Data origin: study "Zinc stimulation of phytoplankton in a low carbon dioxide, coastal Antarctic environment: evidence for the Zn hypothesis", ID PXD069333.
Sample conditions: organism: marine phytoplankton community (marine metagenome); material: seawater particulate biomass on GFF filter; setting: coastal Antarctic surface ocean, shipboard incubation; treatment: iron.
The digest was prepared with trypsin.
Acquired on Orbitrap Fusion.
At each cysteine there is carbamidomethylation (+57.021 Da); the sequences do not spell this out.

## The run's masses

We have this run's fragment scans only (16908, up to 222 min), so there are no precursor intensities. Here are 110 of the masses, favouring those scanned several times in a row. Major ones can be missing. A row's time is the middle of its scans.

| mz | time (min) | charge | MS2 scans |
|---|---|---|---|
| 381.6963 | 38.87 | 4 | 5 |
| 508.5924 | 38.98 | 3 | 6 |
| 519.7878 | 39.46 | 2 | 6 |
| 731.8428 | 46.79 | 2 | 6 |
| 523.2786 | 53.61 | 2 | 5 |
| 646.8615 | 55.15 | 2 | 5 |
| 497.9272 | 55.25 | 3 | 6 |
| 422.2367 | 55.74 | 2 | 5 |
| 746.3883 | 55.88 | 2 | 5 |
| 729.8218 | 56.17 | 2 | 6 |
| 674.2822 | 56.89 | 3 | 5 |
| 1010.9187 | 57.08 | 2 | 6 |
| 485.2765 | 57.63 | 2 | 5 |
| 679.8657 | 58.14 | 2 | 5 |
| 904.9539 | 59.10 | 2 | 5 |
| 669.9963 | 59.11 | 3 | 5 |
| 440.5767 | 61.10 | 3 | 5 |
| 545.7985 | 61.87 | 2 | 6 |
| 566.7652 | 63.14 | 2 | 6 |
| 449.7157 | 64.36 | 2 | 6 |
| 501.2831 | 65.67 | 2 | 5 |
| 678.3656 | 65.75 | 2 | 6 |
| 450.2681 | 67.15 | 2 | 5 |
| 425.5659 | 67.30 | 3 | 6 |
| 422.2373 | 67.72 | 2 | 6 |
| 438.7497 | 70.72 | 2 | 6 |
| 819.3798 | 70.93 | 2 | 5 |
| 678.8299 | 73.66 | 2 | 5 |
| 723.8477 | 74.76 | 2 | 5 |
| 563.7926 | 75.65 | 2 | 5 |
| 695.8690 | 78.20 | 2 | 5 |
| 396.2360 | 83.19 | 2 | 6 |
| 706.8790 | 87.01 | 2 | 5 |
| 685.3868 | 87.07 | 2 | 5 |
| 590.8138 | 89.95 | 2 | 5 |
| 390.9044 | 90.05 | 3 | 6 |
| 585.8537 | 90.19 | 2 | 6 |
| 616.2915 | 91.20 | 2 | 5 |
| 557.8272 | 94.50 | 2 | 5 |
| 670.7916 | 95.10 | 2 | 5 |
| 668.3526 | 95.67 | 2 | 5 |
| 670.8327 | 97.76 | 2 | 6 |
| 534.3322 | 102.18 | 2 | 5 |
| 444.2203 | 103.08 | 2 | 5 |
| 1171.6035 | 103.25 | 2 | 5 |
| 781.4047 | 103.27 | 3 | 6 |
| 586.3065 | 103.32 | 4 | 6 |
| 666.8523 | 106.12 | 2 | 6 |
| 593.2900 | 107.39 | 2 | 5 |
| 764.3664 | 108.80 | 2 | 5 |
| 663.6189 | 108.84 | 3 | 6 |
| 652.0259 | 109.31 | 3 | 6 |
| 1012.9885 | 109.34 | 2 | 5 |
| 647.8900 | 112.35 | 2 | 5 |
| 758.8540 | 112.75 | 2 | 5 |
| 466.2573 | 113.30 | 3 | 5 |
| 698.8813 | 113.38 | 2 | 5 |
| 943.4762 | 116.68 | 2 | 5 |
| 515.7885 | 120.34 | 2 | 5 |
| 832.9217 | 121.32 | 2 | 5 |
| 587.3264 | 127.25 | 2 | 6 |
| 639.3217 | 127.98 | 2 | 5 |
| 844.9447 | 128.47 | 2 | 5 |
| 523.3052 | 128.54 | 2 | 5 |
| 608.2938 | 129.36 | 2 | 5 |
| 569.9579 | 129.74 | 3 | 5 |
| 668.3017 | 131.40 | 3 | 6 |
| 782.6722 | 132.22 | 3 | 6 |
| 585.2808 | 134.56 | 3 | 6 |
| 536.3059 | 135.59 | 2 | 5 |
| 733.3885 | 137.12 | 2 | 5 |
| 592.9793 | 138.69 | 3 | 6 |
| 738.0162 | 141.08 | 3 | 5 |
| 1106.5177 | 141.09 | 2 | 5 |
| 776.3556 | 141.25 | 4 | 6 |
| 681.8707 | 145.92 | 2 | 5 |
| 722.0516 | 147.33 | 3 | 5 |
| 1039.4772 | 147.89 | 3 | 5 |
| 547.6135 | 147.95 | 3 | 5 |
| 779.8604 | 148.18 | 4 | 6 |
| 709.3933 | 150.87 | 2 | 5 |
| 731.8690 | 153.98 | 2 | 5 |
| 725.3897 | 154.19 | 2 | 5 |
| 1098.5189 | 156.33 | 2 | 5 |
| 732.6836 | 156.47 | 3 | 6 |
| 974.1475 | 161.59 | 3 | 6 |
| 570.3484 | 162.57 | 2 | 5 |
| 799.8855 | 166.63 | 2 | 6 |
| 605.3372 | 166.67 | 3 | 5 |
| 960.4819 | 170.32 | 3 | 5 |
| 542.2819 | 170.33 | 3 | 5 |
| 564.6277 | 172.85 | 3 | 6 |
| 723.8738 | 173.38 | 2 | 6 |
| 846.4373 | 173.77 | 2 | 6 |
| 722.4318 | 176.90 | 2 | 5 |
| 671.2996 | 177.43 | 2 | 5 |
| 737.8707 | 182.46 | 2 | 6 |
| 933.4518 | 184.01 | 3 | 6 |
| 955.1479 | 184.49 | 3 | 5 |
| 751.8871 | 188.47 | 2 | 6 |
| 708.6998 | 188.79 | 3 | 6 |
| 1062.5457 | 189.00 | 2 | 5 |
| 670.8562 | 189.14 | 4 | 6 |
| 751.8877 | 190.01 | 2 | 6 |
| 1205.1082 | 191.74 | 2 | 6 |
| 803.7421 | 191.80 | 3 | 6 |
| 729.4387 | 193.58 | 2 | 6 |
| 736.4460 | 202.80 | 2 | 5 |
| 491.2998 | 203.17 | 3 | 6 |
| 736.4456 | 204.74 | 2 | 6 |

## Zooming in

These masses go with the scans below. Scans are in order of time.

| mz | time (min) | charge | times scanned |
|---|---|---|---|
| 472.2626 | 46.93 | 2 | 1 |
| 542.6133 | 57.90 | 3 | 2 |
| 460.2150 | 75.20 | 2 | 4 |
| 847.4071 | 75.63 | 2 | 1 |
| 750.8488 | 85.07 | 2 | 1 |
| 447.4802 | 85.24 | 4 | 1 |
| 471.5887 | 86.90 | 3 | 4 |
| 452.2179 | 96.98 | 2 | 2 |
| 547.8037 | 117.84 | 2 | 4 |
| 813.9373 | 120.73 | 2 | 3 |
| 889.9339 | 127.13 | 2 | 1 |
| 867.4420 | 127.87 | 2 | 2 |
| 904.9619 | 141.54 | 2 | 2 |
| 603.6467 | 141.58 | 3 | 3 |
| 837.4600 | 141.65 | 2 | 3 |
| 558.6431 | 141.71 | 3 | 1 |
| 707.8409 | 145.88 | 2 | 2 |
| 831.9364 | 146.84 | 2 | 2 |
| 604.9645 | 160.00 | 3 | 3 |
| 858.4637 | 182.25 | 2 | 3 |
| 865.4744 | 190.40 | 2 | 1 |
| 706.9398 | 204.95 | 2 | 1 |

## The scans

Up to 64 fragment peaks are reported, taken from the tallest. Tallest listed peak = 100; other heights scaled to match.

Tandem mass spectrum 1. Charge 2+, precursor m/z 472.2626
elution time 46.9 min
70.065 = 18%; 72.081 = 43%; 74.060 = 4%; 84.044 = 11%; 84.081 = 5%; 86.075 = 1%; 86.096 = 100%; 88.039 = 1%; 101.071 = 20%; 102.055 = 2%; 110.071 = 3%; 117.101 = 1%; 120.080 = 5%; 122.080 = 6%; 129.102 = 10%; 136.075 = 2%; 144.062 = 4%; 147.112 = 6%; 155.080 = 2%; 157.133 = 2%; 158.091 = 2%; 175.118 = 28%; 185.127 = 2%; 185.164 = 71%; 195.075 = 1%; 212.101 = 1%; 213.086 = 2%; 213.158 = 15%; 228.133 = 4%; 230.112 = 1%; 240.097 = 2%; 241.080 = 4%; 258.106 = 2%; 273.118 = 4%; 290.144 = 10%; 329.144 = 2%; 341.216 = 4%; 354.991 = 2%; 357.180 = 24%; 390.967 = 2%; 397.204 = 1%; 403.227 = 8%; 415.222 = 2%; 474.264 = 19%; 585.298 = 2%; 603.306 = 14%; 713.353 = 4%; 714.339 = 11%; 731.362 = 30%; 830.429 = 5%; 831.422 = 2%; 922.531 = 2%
Assignment: LVQEALDR (prob. 98%)
Fragment assignments: 175.118 y1 | 290.144 y2 | 403.227 y3 | 474.264 y4 | 603.306 y5 | 731.362 y6 | 830.429 y7 | 213.158 b2 | 341.216 b3 | 158.091 y1-NH3 | 273.118 y2-NH3 | 585.298 y5-H2O | 713.353 y6-H2O | 714.339 y6-NH3 | 357.180 y6-H2O^2 | 185.164 a2 | 157.133 int(AL-CO) | 185.127 int(AL) | 228.133 int(VQ) | 230.112 int(QE-CO) | 240.097 int(QE-H2O) | 258.106 int(QE) | 329.144 int(QEA) | 72.081 imm(V) | 84.044 imm(E-H2O) | 86.096 imm(L/I) | 88.039 imm(D) | 101.071 imm(Q) | 102.055 imm(E)

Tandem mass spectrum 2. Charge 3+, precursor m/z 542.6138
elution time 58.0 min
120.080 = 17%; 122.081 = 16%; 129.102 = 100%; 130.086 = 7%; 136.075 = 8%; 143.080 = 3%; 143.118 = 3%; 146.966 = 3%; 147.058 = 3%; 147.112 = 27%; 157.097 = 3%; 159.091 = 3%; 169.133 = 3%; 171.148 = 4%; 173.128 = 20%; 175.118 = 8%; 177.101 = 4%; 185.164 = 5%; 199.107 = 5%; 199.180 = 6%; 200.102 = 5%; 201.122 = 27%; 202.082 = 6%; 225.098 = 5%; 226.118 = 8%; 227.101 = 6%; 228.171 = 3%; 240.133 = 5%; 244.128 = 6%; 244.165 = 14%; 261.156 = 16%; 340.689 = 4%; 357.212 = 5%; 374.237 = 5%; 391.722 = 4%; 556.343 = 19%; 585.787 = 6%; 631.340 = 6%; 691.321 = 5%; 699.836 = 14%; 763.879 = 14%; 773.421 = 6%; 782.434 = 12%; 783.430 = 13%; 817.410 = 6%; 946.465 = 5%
Assignment: VKEVSHEWEQLNK (prob. 99%)
Fragment assignments: 147.112 y1 | 261.156 y2 | 374.237 y3 | 631.340 y5 | 817.410 y6 | 946.465 y7 | 585.787 y9^2 | 699.836 y11^2 | 763.879 y12^2 | 228.171 b2 | 357.212 b3 | 340.689 b6^2 | 129.102 y1-H2O | 130.086 y1-NH3 | 244.128 y2-NH3 | 691.321 y11-NH3^2 | 159.091 imm(W)

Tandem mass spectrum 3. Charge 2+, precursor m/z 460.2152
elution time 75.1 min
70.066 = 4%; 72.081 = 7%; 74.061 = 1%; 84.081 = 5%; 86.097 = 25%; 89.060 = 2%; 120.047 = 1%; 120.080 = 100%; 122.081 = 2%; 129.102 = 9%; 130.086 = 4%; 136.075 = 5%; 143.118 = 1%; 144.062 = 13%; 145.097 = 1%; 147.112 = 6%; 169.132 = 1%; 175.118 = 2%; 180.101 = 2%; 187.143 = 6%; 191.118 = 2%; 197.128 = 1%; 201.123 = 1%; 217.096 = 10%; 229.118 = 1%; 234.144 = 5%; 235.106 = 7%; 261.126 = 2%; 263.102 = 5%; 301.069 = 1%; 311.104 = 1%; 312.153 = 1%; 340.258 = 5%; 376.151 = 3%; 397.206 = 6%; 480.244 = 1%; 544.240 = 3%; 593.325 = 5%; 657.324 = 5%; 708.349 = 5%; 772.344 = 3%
Assignment: FDLM[Oxidation]YSK (prob. 99%)
Fragment assignments: 147.112 y1 | 234.144 y2 | 397.206 y3 | 544.240 y4 | 657.324 y5 | 772.344 y6 | 263.102 b2 | 129.102 y1-H2O | 130.086 y1-NH3 | 480.244 y4-CH4SO | 593.325 y5-CH4SO | 708.349 y6-CH4SO | 235.106 a2 | 201.123 int(DL-CO) | 229.118 int(DL) | 261.126 int(LM[Oxidation]) | 311.104 int(M[Oxidation]Y) | 376.151 int(DLM[Oxidation]) | 84.081 imm(K-NH3) | 86.097 imm(L/I) | 120.080 imm(F) | 136.075 imm(Y)

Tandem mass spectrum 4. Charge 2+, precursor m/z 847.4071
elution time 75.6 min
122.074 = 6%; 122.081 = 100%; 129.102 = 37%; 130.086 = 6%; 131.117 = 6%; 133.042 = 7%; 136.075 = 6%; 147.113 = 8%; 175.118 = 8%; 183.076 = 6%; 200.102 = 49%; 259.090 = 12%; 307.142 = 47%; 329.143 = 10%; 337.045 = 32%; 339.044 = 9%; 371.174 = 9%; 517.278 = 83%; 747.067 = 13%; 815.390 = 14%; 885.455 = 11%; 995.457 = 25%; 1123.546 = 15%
Assignment: AQEELKADYEPLCK (prob. 99%)
Fragment assignments: 147.113 y1 | 307.142 y2 | 517.278 y4 | 995.457 y8 | 1123.546 y9 | 200.102 b2 | 329.143 b3 | 129.102 y1-H2O | 130.086 y1-NH3 | 183.076 b2-NH3 | 259.090 int(EE) | 371.174 int(PLC) | 133.042 imm(C(cam)) | 136.075 imm(Y)

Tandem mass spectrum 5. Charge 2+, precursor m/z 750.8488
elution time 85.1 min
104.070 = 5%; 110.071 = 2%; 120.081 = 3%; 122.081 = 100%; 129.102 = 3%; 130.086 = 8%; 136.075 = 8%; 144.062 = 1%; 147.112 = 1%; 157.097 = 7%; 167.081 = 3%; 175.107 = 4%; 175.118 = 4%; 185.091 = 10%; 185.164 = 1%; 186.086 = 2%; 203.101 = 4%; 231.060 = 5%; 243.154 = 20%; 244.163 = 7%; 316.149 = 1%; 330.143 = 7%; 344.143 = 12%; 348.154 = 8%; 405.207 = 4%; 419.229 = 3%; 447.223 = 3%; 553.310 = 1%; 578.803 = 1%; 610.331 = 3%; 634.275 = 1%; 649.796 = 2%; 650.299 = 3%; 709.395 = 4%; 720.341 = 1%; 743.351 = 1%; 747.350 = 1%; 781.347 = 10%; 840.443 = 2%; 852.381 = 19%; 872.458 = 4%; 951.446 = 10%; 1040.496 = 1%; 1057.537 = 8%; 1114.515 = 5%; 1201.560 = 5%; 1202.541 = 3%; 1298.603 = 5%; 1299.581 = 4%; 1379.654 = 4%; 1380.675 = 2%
Assignment: TTPSYVAFNDTER (prob. 99%)
Fragment assignments: 175.118 y1 | 405.207 y3 | 634.275 y5 | 781.347 y6 | 852.381 y7 | 951.446 y8 | 1114.515 y9 | 1201.560 y10 | 1298.603 y11 | 649.796 y11^2 | 203.101 b2 | 185.091 b2-H2O | 175.107 a2 | 330.143 int(PSY-H2O) | 348.154 int(PSY) | 447.223 int(PSYV) | 120.081 imm(F) | 136.075 imm(Y)
Probably co-isolated: DDLVGQYVGHTAPK [z=2] - 147.112 y1 | 231.060 b2 | 244.163 y2 | 344.143 b3 | 553.310 y5 | 610.331 y6 | 709.395 y7 | 872.458 y8 | 1057.537 y10

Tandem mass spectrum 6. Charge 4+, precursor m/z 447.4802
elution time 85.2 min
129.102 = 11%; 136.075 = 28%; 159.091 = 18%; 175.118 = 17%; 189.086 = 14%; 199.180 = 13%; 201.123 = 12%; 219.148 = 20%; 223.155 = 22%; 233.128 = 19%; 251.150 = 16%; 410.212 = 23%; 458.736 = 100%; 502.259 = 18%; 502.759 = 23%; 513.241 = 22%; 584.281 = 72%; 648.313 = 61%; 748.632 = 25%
Assignment: HIDFALSSPYGGGRPGR (prob. 90%)
Fragment assignments: 175.118 y1 | 410.212 y8^2 | 458.736 y9^2 | 502.259 y10^2 | 251.150 b2 | 513.241 b4 | 584.281 b5 | 223.155 a2 | 201.123 int(LS) | 136.075 imm(Y)

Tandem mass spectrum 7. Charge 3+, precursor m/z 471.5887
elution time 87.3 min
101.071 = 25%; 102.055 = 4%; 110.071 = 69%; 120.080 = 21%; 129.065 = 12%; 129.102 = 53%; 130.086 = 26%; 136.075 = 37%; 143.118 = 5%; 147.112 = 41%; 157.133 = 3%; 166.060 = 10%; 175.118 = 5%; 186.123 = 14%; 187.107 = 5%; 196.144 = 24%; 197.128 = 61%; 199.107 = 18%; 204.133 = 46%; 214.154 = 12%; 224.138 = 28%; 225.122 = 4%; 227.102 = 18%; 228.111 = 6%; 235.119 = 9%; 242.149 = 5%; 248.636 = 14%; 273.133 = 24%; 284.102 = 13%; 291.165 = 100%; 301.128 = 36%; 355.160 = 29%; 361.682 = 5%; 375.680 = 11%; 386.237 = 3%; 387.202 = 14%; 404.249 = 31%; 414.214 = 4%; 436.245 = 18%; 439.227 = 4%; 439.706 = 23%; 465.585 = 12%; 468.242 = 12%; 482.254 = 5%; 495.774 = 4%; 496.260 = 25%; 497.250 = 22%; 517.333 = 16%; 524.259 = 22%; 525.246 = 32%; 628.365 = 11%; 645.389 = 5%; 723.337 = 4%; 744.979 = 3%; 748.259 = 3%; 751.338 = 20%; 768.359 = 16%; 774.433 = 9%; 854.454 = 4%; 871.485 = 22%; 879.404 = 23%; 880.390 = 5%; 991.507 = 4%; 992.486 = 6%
Assignment: QLYHPEQLISGK (prob. 50%); QLYHPEQIISGK (prob. 50%)
The I/L forms fit the peaks equally well.
Fragment assignments for the first candidate: 147.112 y1 | 204.133 y2 | 291.165 y3 | 404.249 y4 | 517.333 y5 | 645.389 y6 | 774.433 y7 | 871.485 y8 | 436.245 y8^2 | 242.149 b2 | 768.359 b6 | 129.102 y1-H2O | 130.086 y1-NH3 | 186.123 y2-H2O | 187.107 y2-NH3 | 386.237 y4-H2O | 628.365 y6-NH3 | 854.454 y8-NH3 | 495.774 y9-H2O^2 | 224.138 b2-H2O | 225.122 b2-NH3 | 387.202 b3-H2O | 524.259 b4-H2O | 525.246 b4-NH3 | 751.338 b6-NH3 | 375.680 b6-H2O^2 | 879.404 b7-NH3 | 439.706 b7-H2O^2 | 992.486 b8-NH3 | 101.071 a1 | 214.154 a2 | 465.585 prec-H2O^3 | 199.107 int(PE-CO) | 227.102 int(PE) | 235.119 int(HP) | 273.133 int(YH-CO) | 301.128 int(YH) | 355.160 int(PEQ) | 414.214 int(LYH) | 468.242 int(PEQL) | 102.055 imm(E) | 110.071 imm(H) | 136.075 imm(Y)

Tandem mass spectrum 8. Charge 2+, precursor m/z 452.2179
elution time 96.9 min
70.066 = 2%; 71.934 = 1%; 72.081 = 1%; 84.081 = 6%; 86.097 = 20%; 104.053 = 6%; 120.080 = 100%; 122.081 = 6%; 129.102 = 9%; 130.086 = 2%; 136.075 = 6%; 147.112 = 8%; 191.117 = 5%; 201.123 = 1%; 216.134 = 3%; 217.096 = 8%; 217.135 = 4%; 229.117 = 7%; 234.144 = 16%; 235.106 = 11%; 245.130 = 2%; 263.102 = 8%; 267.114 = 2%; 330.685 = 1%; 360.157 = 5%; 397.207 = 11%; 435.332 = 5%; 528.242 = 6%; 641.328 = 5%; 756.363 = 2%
Relative to scan 3, this peptide measures about 15.99 Da lighter. Recurring here: scan 3's b2, y1, y2 and y3. Moved by the same mass: that scan's y4 to 528.242, y5 to 641.328, y6 to 756.363.
Assignment: FDLMYSK (prob. 99%)
Fragment assignments: 147.112 y1 | 234.144 y2 | 397.207 y3 | 528.242 y4 | 641.328 y5 | 756.363 y6 | 263.102 b2 | 129.102 y1-H2O | 130.086 y1-NH3 | 216.134 y2-H2O | 235.106 a2 | 201.123 int(DL-CO) | 217.135 int(LM-CO) | 229.117 int(DL) | 245.130 int(LM) | 360.157 int(DLM) | 84.081 imm(K-NH3) | 86.097 imm(L/I) | 104.053 imm(M) | 120.080 imm(F) | 136.075 imm(Y)

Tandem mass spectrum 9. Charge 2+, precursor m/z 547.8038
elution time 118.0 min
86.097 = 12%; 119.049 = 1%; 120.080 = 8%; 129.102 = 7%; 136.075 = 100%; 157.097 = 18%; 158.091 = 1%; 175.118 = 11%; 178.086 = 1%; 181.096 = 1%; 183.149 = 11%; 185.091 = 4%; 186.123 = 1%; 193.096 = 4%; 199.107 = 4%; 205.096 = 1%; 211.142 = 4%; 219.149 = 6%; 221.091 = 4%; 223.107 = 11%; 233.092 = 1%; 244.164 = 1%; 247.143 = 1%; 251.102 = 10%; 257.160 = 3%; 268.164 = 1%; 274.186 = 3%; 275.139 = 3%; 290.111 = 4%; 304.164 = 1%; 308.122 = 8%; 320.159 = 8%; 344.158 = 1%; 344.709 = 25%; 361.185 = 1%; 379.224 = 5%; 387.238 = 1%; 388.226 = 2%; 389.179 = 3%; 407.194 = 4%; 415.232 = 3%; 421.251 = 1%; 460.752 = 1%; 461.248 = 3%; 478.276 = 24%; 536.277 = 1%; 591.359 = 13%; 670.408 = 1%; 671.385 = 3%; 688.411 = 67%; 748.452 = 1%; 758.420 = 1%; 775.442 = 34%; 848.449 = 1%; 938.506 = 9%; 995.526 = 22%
Assignment: VGYSPIGFVR (prob. 99%)
Fragment assignments: 175.118 y1 | 274.186 y2 | 421.251 y3 | 478.276 y4 | 591.359 y5 | 688.411 y6 | 344.709 y6^2 | 775.442 y7 | 388.226 y7^2 | 938.506 y8 | 995.526 y9 | 157.097 b2 | 320.159 b3 | 407.194 b4 | 158.091 y1-NH3 | 257.160 y2-NH3 | 461.248 y4-NH3 | 671.385 y6-NH3 | 758.420 y7-NH3 | 460.752 y8-H2O^2 | 389.179 b4-H2O | 129.102 a2 | 183.149 int(PI-CO) | 185.091 int(SP) | 193.096 int(GY-CO) | 205.096 int(GF) | 211.142 int(PI) | 219.149 int(FV-CO) | 221.091 int(GY) | 223.107 int(YS-CO) | 233.092 int(YS-H2O) | 247.143 int(FV) | 251.102 int(YS) | 268.164 int(PIG) | 290.111 int(GYS-H2O) | 304.164 int(GFV) | 308.122 int(GYS) | 415.232 int(PIGF) | 86.097 imm(L/I) | 120.080 imm(F) | 136.075 imm(Y)

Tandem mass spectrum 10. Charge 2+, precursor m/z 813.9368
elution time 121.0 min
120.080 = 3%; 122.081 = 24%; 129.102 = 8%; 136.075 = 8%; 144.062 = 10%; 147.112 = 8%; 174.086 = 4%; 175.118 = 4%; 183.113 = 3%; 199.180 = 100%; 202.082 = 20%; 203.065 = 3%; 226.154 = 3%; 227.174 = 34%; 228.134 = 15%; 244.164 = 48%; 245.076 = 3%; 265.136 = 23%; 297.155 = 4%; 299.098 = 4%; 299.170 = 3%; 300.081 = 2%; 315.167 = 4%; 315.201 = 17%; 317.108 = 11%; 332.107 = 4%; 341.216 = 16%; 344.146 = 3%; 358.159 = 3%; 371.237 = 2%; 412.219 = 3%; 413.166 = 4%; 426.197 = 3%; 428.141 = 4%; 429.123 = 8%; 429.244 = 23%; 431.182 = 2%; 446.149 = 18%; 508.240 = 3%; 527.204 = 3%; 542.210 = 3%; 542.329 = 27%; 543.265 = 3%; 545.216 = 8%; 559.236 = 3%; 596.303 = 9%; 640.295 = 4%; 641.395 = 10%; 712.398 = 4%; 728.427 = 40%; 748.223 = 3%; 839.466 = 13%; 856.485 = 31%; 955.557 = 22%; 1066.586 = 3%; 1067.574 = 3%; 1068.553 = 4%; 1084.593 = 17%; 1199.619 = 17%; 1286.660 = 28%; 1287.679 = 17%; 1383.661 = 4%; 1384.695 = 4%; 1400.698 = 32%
Assignment: IINSDEVQSVLNAPK (prob. 99%)
Fragment assignments: 147.112 y1 | 244.164 y2 | 315.201 y3 | 429.244 y4 | 542.329 y5 | 641.395 y6 | 728.427 y7 | 856.485 y8 | 955.557 y9 | 1084.593 y10 | 1199.619 y11 | 1286.660 y12 | 1400.698 y13 | 227.174 b2 | 341.216 b3 | 129.102 y1-H2O | 226.154 y2-H2O | 412.219 y4-NH3 | 839.466 y8-NH3 | 1066.586 y10-H2O | 1067.574 y10-NH3 | 1383.661 y13-NH3 | 199.180 a2 | 174.086 int(NS-CO) | 202.082 int(NS) | 203.065 int(SD) | 228.134 int(IN) | 245.076 int(DE) | 297.155 int(INS-H2O) | 299.098 int(NSD-H2O) | 299.170 int(LNA) | 315.167 int(INS) | 317.108 int(NSD) | 332.107 int(SDE) | 344.146 int(DEV) | 446.149 int(NSDE)

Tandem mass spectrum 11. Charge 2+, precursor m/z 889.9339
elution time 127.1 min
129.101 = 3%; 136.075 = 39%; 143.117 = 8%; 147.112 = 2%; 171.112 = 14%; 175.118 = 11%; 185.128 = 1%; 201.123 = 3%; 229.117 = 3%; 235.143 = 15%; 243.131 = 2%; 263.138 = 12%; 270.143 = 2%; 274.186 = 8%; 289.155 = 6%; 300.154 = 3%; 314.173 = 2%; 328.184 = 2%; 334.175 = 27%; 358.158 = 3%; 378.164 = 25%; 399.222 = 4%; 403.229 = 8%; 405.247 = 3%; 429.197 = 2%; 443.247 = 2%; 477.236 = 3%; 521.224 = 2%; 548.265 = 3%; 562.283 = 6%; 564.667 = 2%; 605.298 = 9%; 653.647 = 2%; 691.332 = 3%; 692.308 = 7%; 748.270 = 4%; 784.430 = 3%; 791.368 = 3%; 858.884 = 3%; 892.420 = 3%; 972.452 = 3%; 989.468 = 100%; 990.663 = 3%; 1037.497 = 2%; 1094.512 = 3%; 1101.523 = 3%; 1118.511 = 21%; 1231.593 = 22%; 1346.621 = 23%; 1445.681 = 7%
Assignment: no reliable match

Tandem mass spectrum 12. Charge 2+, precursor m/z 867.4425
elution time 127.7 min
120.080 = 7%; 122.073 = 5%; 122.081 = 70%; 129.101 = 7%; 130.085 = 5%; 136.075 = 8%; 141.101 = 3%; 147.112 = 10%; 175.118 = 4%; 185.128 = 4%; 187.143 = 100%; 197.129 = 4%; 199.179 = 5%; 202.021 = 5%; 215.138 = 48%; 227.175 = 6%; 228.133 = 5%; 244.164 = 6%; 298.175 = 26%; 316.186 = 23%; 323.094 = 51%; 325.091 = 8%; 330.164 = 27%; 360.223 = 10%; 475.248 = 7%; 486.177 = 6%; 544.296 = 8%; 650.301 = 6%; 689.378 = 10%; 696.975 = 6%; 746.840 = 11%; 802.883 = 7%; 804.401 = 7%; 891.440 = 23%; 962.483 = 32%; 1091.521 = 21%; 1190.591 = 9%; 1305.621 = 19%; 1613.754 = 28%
Assignment: TITLDVEASDTIDNVK (prob. 99%)
Fragment assignments: 147.112 y1 | 360.223 y3 | 475.248 y4 | 689.378 y6 | 804.401 y7 | 891.440 y8 | 962.483 y9 | 1091.521 y10 | 1190.591 y11 | 1305.621 y12 | 215.138 b2 | 316.186 b3 | 544.296 b5 | 129.101 y1-H2O | 130.085 y1-NH3 | 197.129 b2-H2O | 298.175 b3-H2O | 187.143 a2 | 330.164 int(TLD)

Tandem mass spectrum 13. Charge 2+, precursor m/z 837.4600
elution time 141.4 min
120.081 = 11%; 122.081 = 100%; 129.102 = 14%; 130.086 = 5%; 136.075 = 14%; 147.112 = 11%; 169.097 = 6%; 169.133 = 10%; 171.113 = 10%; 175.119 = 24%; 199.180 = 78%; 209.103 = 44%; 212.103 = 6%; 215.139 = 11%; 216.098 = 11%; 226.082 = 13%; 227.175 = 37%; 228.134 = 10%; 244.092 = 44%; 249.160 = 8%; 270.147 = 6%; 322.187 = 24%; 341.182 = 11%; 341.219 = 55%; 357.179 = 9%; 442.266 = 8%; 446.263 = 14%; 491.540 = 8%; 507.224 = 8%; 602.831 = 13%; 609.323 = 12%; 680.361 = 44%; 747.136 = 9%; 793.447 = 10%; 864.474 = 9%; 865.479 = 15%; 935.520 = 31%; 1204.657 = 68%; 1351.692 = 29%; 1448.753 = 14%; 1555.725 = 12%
Assignment: IINEPTAAAIAYGLEK (prob. 99%)
Fragment assignments: 147.112 y1 | 446.263 y4 | 609.323 y5 | 680.361 y6 | 793.447 y7 | 935.520 y9 | 1204.657 y12 | 602.831 y12^2 | 227.175 b2 | 341.219 b3 | 129.102 y1-H2O | 130.086 y1-NH3 | 199.180 a2 | 171.113 int(GL) | 216.098 int(NE-CO) | 226.082 int(NE-H2O) | 228.134 int(IN) | 244.092 int(NE) | 341.182 int(PTAA) | 357.179 int(INE) | 136.075 imm(Y)

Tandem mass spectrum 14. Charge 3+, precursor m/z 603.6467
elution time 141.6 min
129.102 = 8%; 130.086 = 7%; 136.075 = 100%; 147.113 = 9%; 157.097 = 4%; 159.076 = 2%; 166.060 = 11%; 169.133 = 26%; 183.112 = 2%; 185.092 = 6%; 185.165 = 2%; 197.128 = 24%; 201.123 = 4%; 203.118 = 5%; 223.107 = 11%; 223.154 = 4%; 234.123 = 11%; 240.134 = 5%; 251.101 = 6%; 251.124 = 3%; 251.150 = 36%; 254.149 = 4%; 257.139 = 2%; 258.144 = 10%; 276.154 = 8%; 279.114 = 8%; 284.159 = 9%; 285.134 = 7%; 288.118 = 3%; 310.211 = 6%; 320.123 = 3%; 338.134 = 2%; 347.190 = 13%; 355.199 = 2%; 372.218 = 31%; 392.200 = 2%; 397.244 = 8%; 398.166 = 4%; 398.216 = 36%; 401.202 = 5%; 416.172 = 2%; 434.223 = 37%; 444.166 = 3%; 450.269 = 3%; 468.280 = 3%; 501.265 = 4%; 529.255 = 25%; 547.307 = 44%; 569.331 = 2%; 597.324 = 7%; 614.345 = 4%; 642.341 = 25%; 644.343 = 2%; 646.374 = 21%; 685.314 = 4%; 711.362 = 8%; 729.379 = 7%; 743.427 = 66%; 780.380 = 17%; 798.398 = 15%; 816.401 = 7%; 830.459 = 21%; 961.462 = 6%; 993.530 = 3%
Assignment: IHFMLSSYSPVISAEK (prob. 99%)
Fragment assignments: 147.113 y1 | 276.154 y2 | 347.190 y3 | 434.223 y4 | 547.307 y5 | 646.374 y6 | 743.427 y7 | 372.218 y7^2 | 830.459 y8 | 993.530 y9 | 251.150 b2 | 398.216 b3 | 529.255 b4 | 642.341 b5 | 729.379 b6 | 816.401 b7 | 129.102 y1-H2O | 130.086 y1-NH3 | 258.144 y2-H2O | 711.362 b6-H2O | 798.398 b7-H2O | 961.462 b8-H2O | 223.154 a2 | 501.265 a4 | 614.345 a5 | 157.097 int(SP-CO) | 159.076 int(SA) | 169.133 int(PV-CO) | 183.112 int(LS-H2O) | 185.092 int(SP) | 197.128 int(PV) | 201.123 int(LS) | 223.107 int(SY-CO) | 251.101 int(SY) | 257.139 int(HF-CO) | 279.114 int(FM) | 284.159 int(SPV) | 285.134 int(HF) | 288.118 int(SAE) | 310.211 int(PVI) | 320.123 int(SSY-H2O) | 338.134 int(SSY) | 392.200 int(FML) | 397.244 int(SPVI) | 401.202 int(ISAE) | 416.172 int(HFM) | 468.280 int(PVISA) | 597.324 int(PVISAE) | 136.075 imm(Y)

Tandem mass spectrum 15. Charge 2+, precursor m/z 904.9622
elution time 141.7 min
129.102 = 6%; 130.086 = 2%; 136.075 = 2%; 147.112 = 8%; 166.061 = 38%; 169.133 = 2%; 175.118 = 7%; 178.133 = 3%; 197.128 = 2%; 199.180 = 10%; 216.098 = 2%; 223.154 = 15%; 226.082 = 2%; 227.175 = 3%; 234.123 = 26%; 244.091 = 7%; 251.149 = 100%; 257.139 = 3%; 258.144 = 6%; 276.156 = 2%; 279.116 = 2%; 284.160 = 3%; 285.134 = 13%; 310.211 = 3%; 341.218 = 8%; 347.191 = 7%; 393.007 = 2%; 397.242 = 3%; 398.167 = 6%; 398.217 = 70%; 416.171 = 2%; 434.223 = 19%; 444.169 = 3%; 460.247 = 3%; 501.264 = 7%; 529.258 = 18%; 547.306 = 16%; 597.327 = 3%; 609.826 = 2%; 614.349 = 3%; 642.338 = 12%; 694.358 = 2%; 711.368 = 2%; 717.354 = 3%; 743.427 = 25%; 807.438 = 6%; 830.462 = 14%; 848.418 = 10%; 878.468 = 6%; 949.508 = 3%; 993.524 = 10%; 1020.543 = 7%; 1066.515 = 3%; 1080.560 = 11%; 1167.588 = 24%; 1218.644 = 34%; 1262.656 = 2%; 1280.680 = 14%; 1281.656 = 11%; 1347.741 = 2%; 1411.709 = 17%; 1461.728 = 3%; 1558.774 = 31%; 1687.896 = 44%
The same neutral mass as scan 14, in a different charge state and at about the same time. The peaks in common include that scan's y1, y2, y3, y4, y5, y7, y8 and y9.
Assignment: IHFMLSSYSPVISAEK (prob. 99%)
Fragment assignments: 147.112 y1 | 276.156 y2 | 347.191 y3 | 434.223 y4 | 547.306 y5 | 743.427 y7 | 830.462 y8 | 993.524 y9 | 1080.560 y10 | 1167.588 y11 | 1280.680 y12 | 1411.709 y13 | 1558.774 y14 | 848.418 y15^2 | 251.149 b2 | 398.217 b3 | 529.258 b4 | 642.338 b5 | 129.102 y1-H2O | 130.086 y1-NH3 | 258.144 y2-H2O | 1262.656 y12-H2O | 711.368 b6-H2O | 223.154 a2 | 501.264 a4 | 614.349 a5 | 169.133 int(PV-CO) | 197.128 int(PV) | 257.139 int(HF-CO) | 279.116 int(FM) | 284.160 int(SPV) | 285.134 int(HF) | 310.211 int(PVI) | 397.242 int(SPVI) | 416.171 int(HFM) | 136.075 imm(Y)

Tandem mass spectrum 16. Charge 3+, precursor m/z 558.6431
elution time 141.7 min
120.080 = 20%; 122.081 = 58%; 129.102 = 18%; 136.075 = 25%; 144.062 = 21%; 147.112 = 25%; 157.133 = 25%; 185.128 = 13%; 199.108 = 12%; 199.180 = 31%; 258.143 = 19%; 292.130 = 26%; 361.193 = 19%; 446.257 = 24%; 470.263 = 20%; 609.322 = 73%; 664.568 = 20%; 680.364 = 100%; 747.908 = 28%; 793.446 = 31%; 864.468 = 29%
The same neutral mass as scan 13, in a different charge state and at about the same time. The peaks in common include scan 13's y1, y4, y5, y6 and y7.
Assignment: IINEPTAAAIAYGLEK (prob. 90%)
Fragment assignments: 147.112 y1 | 446.257 y4 | 609.322 y5 | 680.364 y6 | 793.446 y7 | 864.468 y8 | 470.263 b4 | 129.102 y1-H2O | 258.143 y2-H2O | 199.180 a2 | 157.133 int(AI-CO) | 185.128 int(AI) | 199.108 int(PT) | 292.130 int(AYG) | 136.075 imm(Y)

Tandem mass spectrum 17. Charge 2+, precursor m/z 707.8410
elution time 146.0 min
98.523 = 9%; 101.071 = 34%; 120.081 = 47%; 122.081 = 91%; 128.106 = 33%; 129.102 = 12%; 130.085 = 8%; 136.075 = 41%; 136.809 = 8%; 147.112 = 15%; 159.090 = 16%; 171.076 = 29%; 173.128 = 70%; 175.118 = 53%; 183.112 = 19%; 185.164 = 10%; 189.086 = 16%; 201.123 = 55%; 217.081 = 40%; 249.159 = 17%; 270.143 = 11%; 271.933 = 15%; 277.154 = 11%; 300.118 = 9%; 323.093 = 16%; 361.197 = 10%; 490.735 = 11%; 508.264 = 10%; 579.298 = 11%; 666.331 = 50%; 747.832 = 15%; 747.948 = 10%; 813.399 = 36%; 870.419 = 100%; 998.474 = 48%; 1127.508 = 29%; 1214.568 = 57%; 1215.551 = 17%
Assignment: VTSEQGFSAFWR (prob. 99%)
Fragment assignments: 175.118 y1 | 361.197 y2 | 508.264 y3 | 579.298 y4 | 666.331 y5 | 813.399 y6 | 870.419 y7 | 998.474 y8 | 1127.508 y9 | 1214.568 y10 | 201.123 b2 | 490.735 y8-H2O^2 | 183.112 b2-H2O | 270.143 b3-H2O | 173.128 a2 | 171.076 int(TS-H2O) | 189.086 int(TS) | 217.081 int(SE) | 101.071 imm(Q) | 120.081 imm(F) | 159.090 imm(W)

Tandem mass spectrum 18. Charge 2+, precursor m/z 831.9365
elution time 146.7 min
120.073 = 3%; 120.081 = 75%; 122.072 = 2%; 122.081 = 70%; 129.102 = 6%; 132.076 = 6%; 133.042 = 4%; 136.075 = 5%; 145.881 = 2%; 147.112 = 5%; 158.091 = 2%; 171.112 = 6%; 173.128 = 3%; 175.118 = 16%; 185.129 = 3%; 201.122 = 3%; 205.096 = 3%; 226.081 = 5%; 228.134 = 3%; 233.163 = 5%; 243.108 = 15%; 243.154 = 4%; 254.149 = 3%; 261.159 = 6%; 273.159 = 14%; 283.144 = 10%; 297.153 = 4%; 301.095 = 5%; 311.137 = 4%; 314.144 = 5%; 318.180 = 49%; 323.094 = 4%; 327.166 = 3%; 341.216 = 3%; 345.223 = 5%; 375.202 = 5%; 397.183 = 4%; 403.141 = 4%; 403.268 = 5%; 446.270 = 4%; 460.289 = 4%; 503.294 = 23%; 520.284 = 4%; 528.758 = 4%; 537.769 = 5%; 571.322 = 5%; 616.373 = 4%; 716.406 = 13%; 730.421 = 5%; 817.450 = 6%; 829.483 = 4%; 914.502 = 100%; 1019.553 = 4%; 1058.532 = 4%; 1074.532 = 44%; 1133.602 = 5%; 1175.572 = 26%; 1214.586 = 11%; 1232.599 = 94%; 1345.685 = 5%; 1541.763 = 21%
Assignment: LGFLGTCPSNLGTGLR (prob. 99%)
Fragment assignments: 175.118 y1 | 345.223 y3 | 446.270 y4 | 503.294 y5 | 616.373 y6 | 730.421 y7 | 817.450 y8 | 914.502 y9 | 1074.532 y10 | 537.769 y10^2 | 1175.572 y11 | 1232.599 y12 | 1345.685 y13 | 171.112 b2 | 318.180 b3 | 158.091 y1-NH3 | 528.758 y10-H2O^2 | 1214.586 y12-H2O | 571.322 b6-H2O | 205.096 int(GF) | 228.134 int(NL) | 233.163 int(FL-CO) | 261.159 int(FL) | 375.202 int(GFLG) | 120.081 imm(F) | 133.042 imm(C(cam))

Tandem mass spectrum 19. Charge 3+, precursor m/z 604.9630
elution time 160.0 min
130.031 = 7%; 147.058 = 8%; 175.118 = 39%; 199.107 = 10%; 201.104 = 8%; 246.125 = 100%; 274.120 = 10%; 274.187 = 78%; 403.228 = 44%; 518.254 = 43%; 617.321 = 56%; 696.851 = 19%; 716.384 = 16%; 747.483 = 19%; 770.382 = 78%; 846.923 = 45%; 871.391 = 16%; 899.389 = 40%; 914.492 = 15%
Assignment: not identified

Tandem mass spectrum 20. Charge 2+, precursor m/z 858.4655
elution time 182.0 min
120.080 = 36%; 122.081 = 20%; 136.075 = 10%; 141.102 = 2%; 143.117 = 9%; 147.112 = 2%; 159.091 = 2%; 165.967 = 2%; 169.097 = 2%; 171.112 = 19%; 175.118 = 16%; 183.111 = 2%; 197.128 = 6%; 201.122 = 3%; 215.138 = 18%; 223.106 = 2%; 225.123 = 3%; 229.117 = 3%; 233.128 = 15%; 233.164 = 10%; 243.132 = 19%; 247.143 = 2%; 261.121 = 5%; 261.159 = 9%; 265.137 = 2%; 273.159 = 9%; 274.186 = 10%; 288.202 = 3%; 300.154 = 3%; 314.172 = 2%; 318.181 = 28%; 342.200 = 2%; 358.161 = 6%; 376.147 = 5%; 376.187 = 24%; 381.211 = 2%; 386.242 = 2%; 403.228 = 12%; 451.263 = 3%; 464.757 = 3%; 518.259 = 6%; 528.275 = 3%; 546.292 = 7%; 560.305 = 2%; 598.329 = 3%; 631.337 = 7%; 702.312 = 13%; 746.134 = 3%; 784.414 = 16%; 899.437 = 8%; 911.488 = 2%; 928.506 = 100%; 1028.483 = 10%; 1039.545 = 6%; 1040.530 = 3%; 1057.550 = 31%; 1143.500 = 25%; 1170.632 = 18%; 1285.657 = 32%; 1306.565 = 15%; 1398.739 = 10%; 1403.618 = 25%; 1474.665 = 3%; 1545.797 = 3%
Assignment: AVFLDLEPTVIDEVR (prob. 99%)
Fragment assignments: 175.118 y1 | 274.186 y2 | 403.228 y3 | 518.259 y4 | 631.337 y5 | 928.506 y8 | 464.757 y8^2 | 1057.550 y9 | 1170.632 y10 | 1285.657 y11 | 1398.739 y12 | 1545.797 y13 | 171.112 b2 | 318.181 b3 | 546.292 b5 | 911.488 y8-NH3 | 1039.545 y9-H2O | 1040.530 y9-NH3 | 528.275 b5-H2O | 143.117 a2 | 183.111 int(TV-H2O) | 201.122 int(TV) | 215.138 int(LE-CO) | 225.123 int(LE-H2O) | 229.117 int(LD) | 233.164 int(FL-CO) | 243.132 int(LE) | 247.143 int(VF) | 261.159 int(FL) | 342.200 int(LDL) | 358.161 int(DLE) | 376.187 int(FLD) | 120.080 imm(F)

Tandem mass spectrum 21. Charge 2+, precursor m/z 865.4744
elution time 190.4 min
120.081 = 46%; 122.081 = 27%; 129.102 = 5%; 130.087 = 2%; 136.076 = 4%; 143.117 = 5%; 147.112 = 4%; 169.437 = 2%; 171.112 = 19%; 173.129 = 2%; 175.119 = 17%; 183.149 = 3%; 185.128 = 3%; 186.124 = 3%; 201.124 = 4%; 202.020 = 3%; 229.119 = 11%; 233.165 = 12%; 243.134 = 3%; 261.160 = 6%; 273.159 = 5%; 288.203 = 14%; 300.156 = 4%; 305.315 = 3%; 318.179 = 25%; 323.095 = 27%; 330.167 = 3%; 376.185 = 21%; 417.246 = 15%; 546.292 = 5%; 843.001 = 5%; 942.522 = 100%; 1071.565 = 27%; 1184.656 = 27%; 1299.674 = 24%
Compared with scan 20, this peptide measures about 14.02 Da heavier. The peaks in common include that scan's b2, b3, b5 and y1. Moved by the same mass: that scan's y3 to 417.246, y8 to 942.522, y9 to 1071.565, y10 to 1184.656, y11 to 1299.674.
Assignment: AVFLDLEPTVIDE[Methyl]VR (prob. 75%); AVFLDLEPTVID[Methyl]EVR (prob. 5%); anything else (prob. 20%)
The peaks do not settle the modification site.
Fragment assignments for the first candidate: 175.119 y1 | 417.246 y3 | 942.522 y8 | 1071.565 y9 | 1184.656 y10 | 1299.674 y11 | 171.112 b2 | 318.179 b3 | 546.292 b5 | 143.117 a2 | 173.129 int(TV-CO) | 201.124 int(TV) | 229.119 int(LD) | 233.165 int(FL-CO) | 243.134 int(LE) | 261.160 int(FL) | 376.185 int(FLD) | 120.081 imm(F)

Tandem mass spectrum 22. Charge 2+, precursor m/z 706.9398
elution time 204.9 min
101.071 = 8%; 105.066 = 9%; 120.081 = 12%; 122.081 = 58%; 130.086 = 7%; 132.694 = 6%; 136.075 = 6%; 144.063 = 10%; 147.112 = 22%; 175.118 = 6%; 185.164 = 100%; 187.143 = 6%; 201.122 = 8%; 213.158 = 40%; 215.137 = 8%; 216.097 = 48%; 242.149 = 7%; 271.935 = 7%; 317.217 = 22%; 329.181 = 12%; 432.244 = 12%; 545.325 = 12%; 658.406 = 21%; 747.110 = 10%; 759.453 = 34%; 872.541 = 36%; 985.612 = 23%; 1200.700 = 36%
Assignment: IVSQLLTLLDGLK (prob. 99%)
Fragment assignments: 147.112 y1 | 317.217 y3 | 432.244 y4 | 545.325 y5 | 658.406 y6 | 759.453 y7 | 872.541 y8 | 985.612 y9 | 1200.700 y11 | 213.158 b2 | 130.086 y1-NH3 | 185.164 a2 | 187.143 int(LT-CO) | 215.137 int(LT) | 216.097 int(SQ) | 242.149 int(QL) | 329.181 int(SQL) | 101.071 imm(Q)

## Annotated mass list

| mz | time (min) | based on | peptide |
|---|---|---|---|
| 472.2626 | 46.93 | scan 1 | LVQEALDR |
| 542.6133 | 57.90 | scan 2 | VKEVSHEWEQLNK |
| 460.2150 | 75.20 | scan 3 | FDLM[Oxidation]YSK |
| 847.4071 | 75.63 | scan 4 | AQEELKADYEPLCK |
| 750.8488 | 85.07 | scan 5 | TTPSYVAFNDTER |
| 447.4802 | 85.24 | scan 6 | HIDFALSSPYGGGRPGR |
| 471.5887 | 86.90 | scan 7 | QLYHPEQLISGK (I or L uncertain) |
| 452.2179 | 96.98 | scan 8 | FDLMYSK |
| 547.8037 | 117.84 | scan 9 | VGYSPIGFVR |
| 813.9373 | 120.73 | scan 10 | IINSDEVQSVLNAPK |
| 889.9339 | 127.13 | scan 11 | no label |
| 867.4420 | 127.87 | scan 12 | TITLDVEASDTIDNVK |
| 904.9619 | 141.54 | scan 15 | IHFMLSSYSPVISAEK |
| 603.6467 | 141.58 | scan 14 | IHFMLSSYSPVISAEK |
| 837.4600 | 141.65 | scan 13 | IINEPTAAAIAYGLEK |
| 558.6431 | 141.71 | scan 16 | IINEPTAAAIAYGLEK |
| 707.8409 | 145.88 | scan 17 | VTSEQGFSAFWR |
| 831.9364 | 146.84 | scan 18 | LGFLGTCPSNLGTGLR |
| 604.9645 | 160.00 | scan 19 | no label |
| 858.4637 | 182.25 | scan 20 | AVFLDLEPTVIDEVR |
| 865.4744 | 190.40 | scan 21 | AVFLDLEPTVIDE[Methyl]VR (uncertain) |
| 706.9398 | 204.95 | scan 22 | IVSQLLTLLDGLK |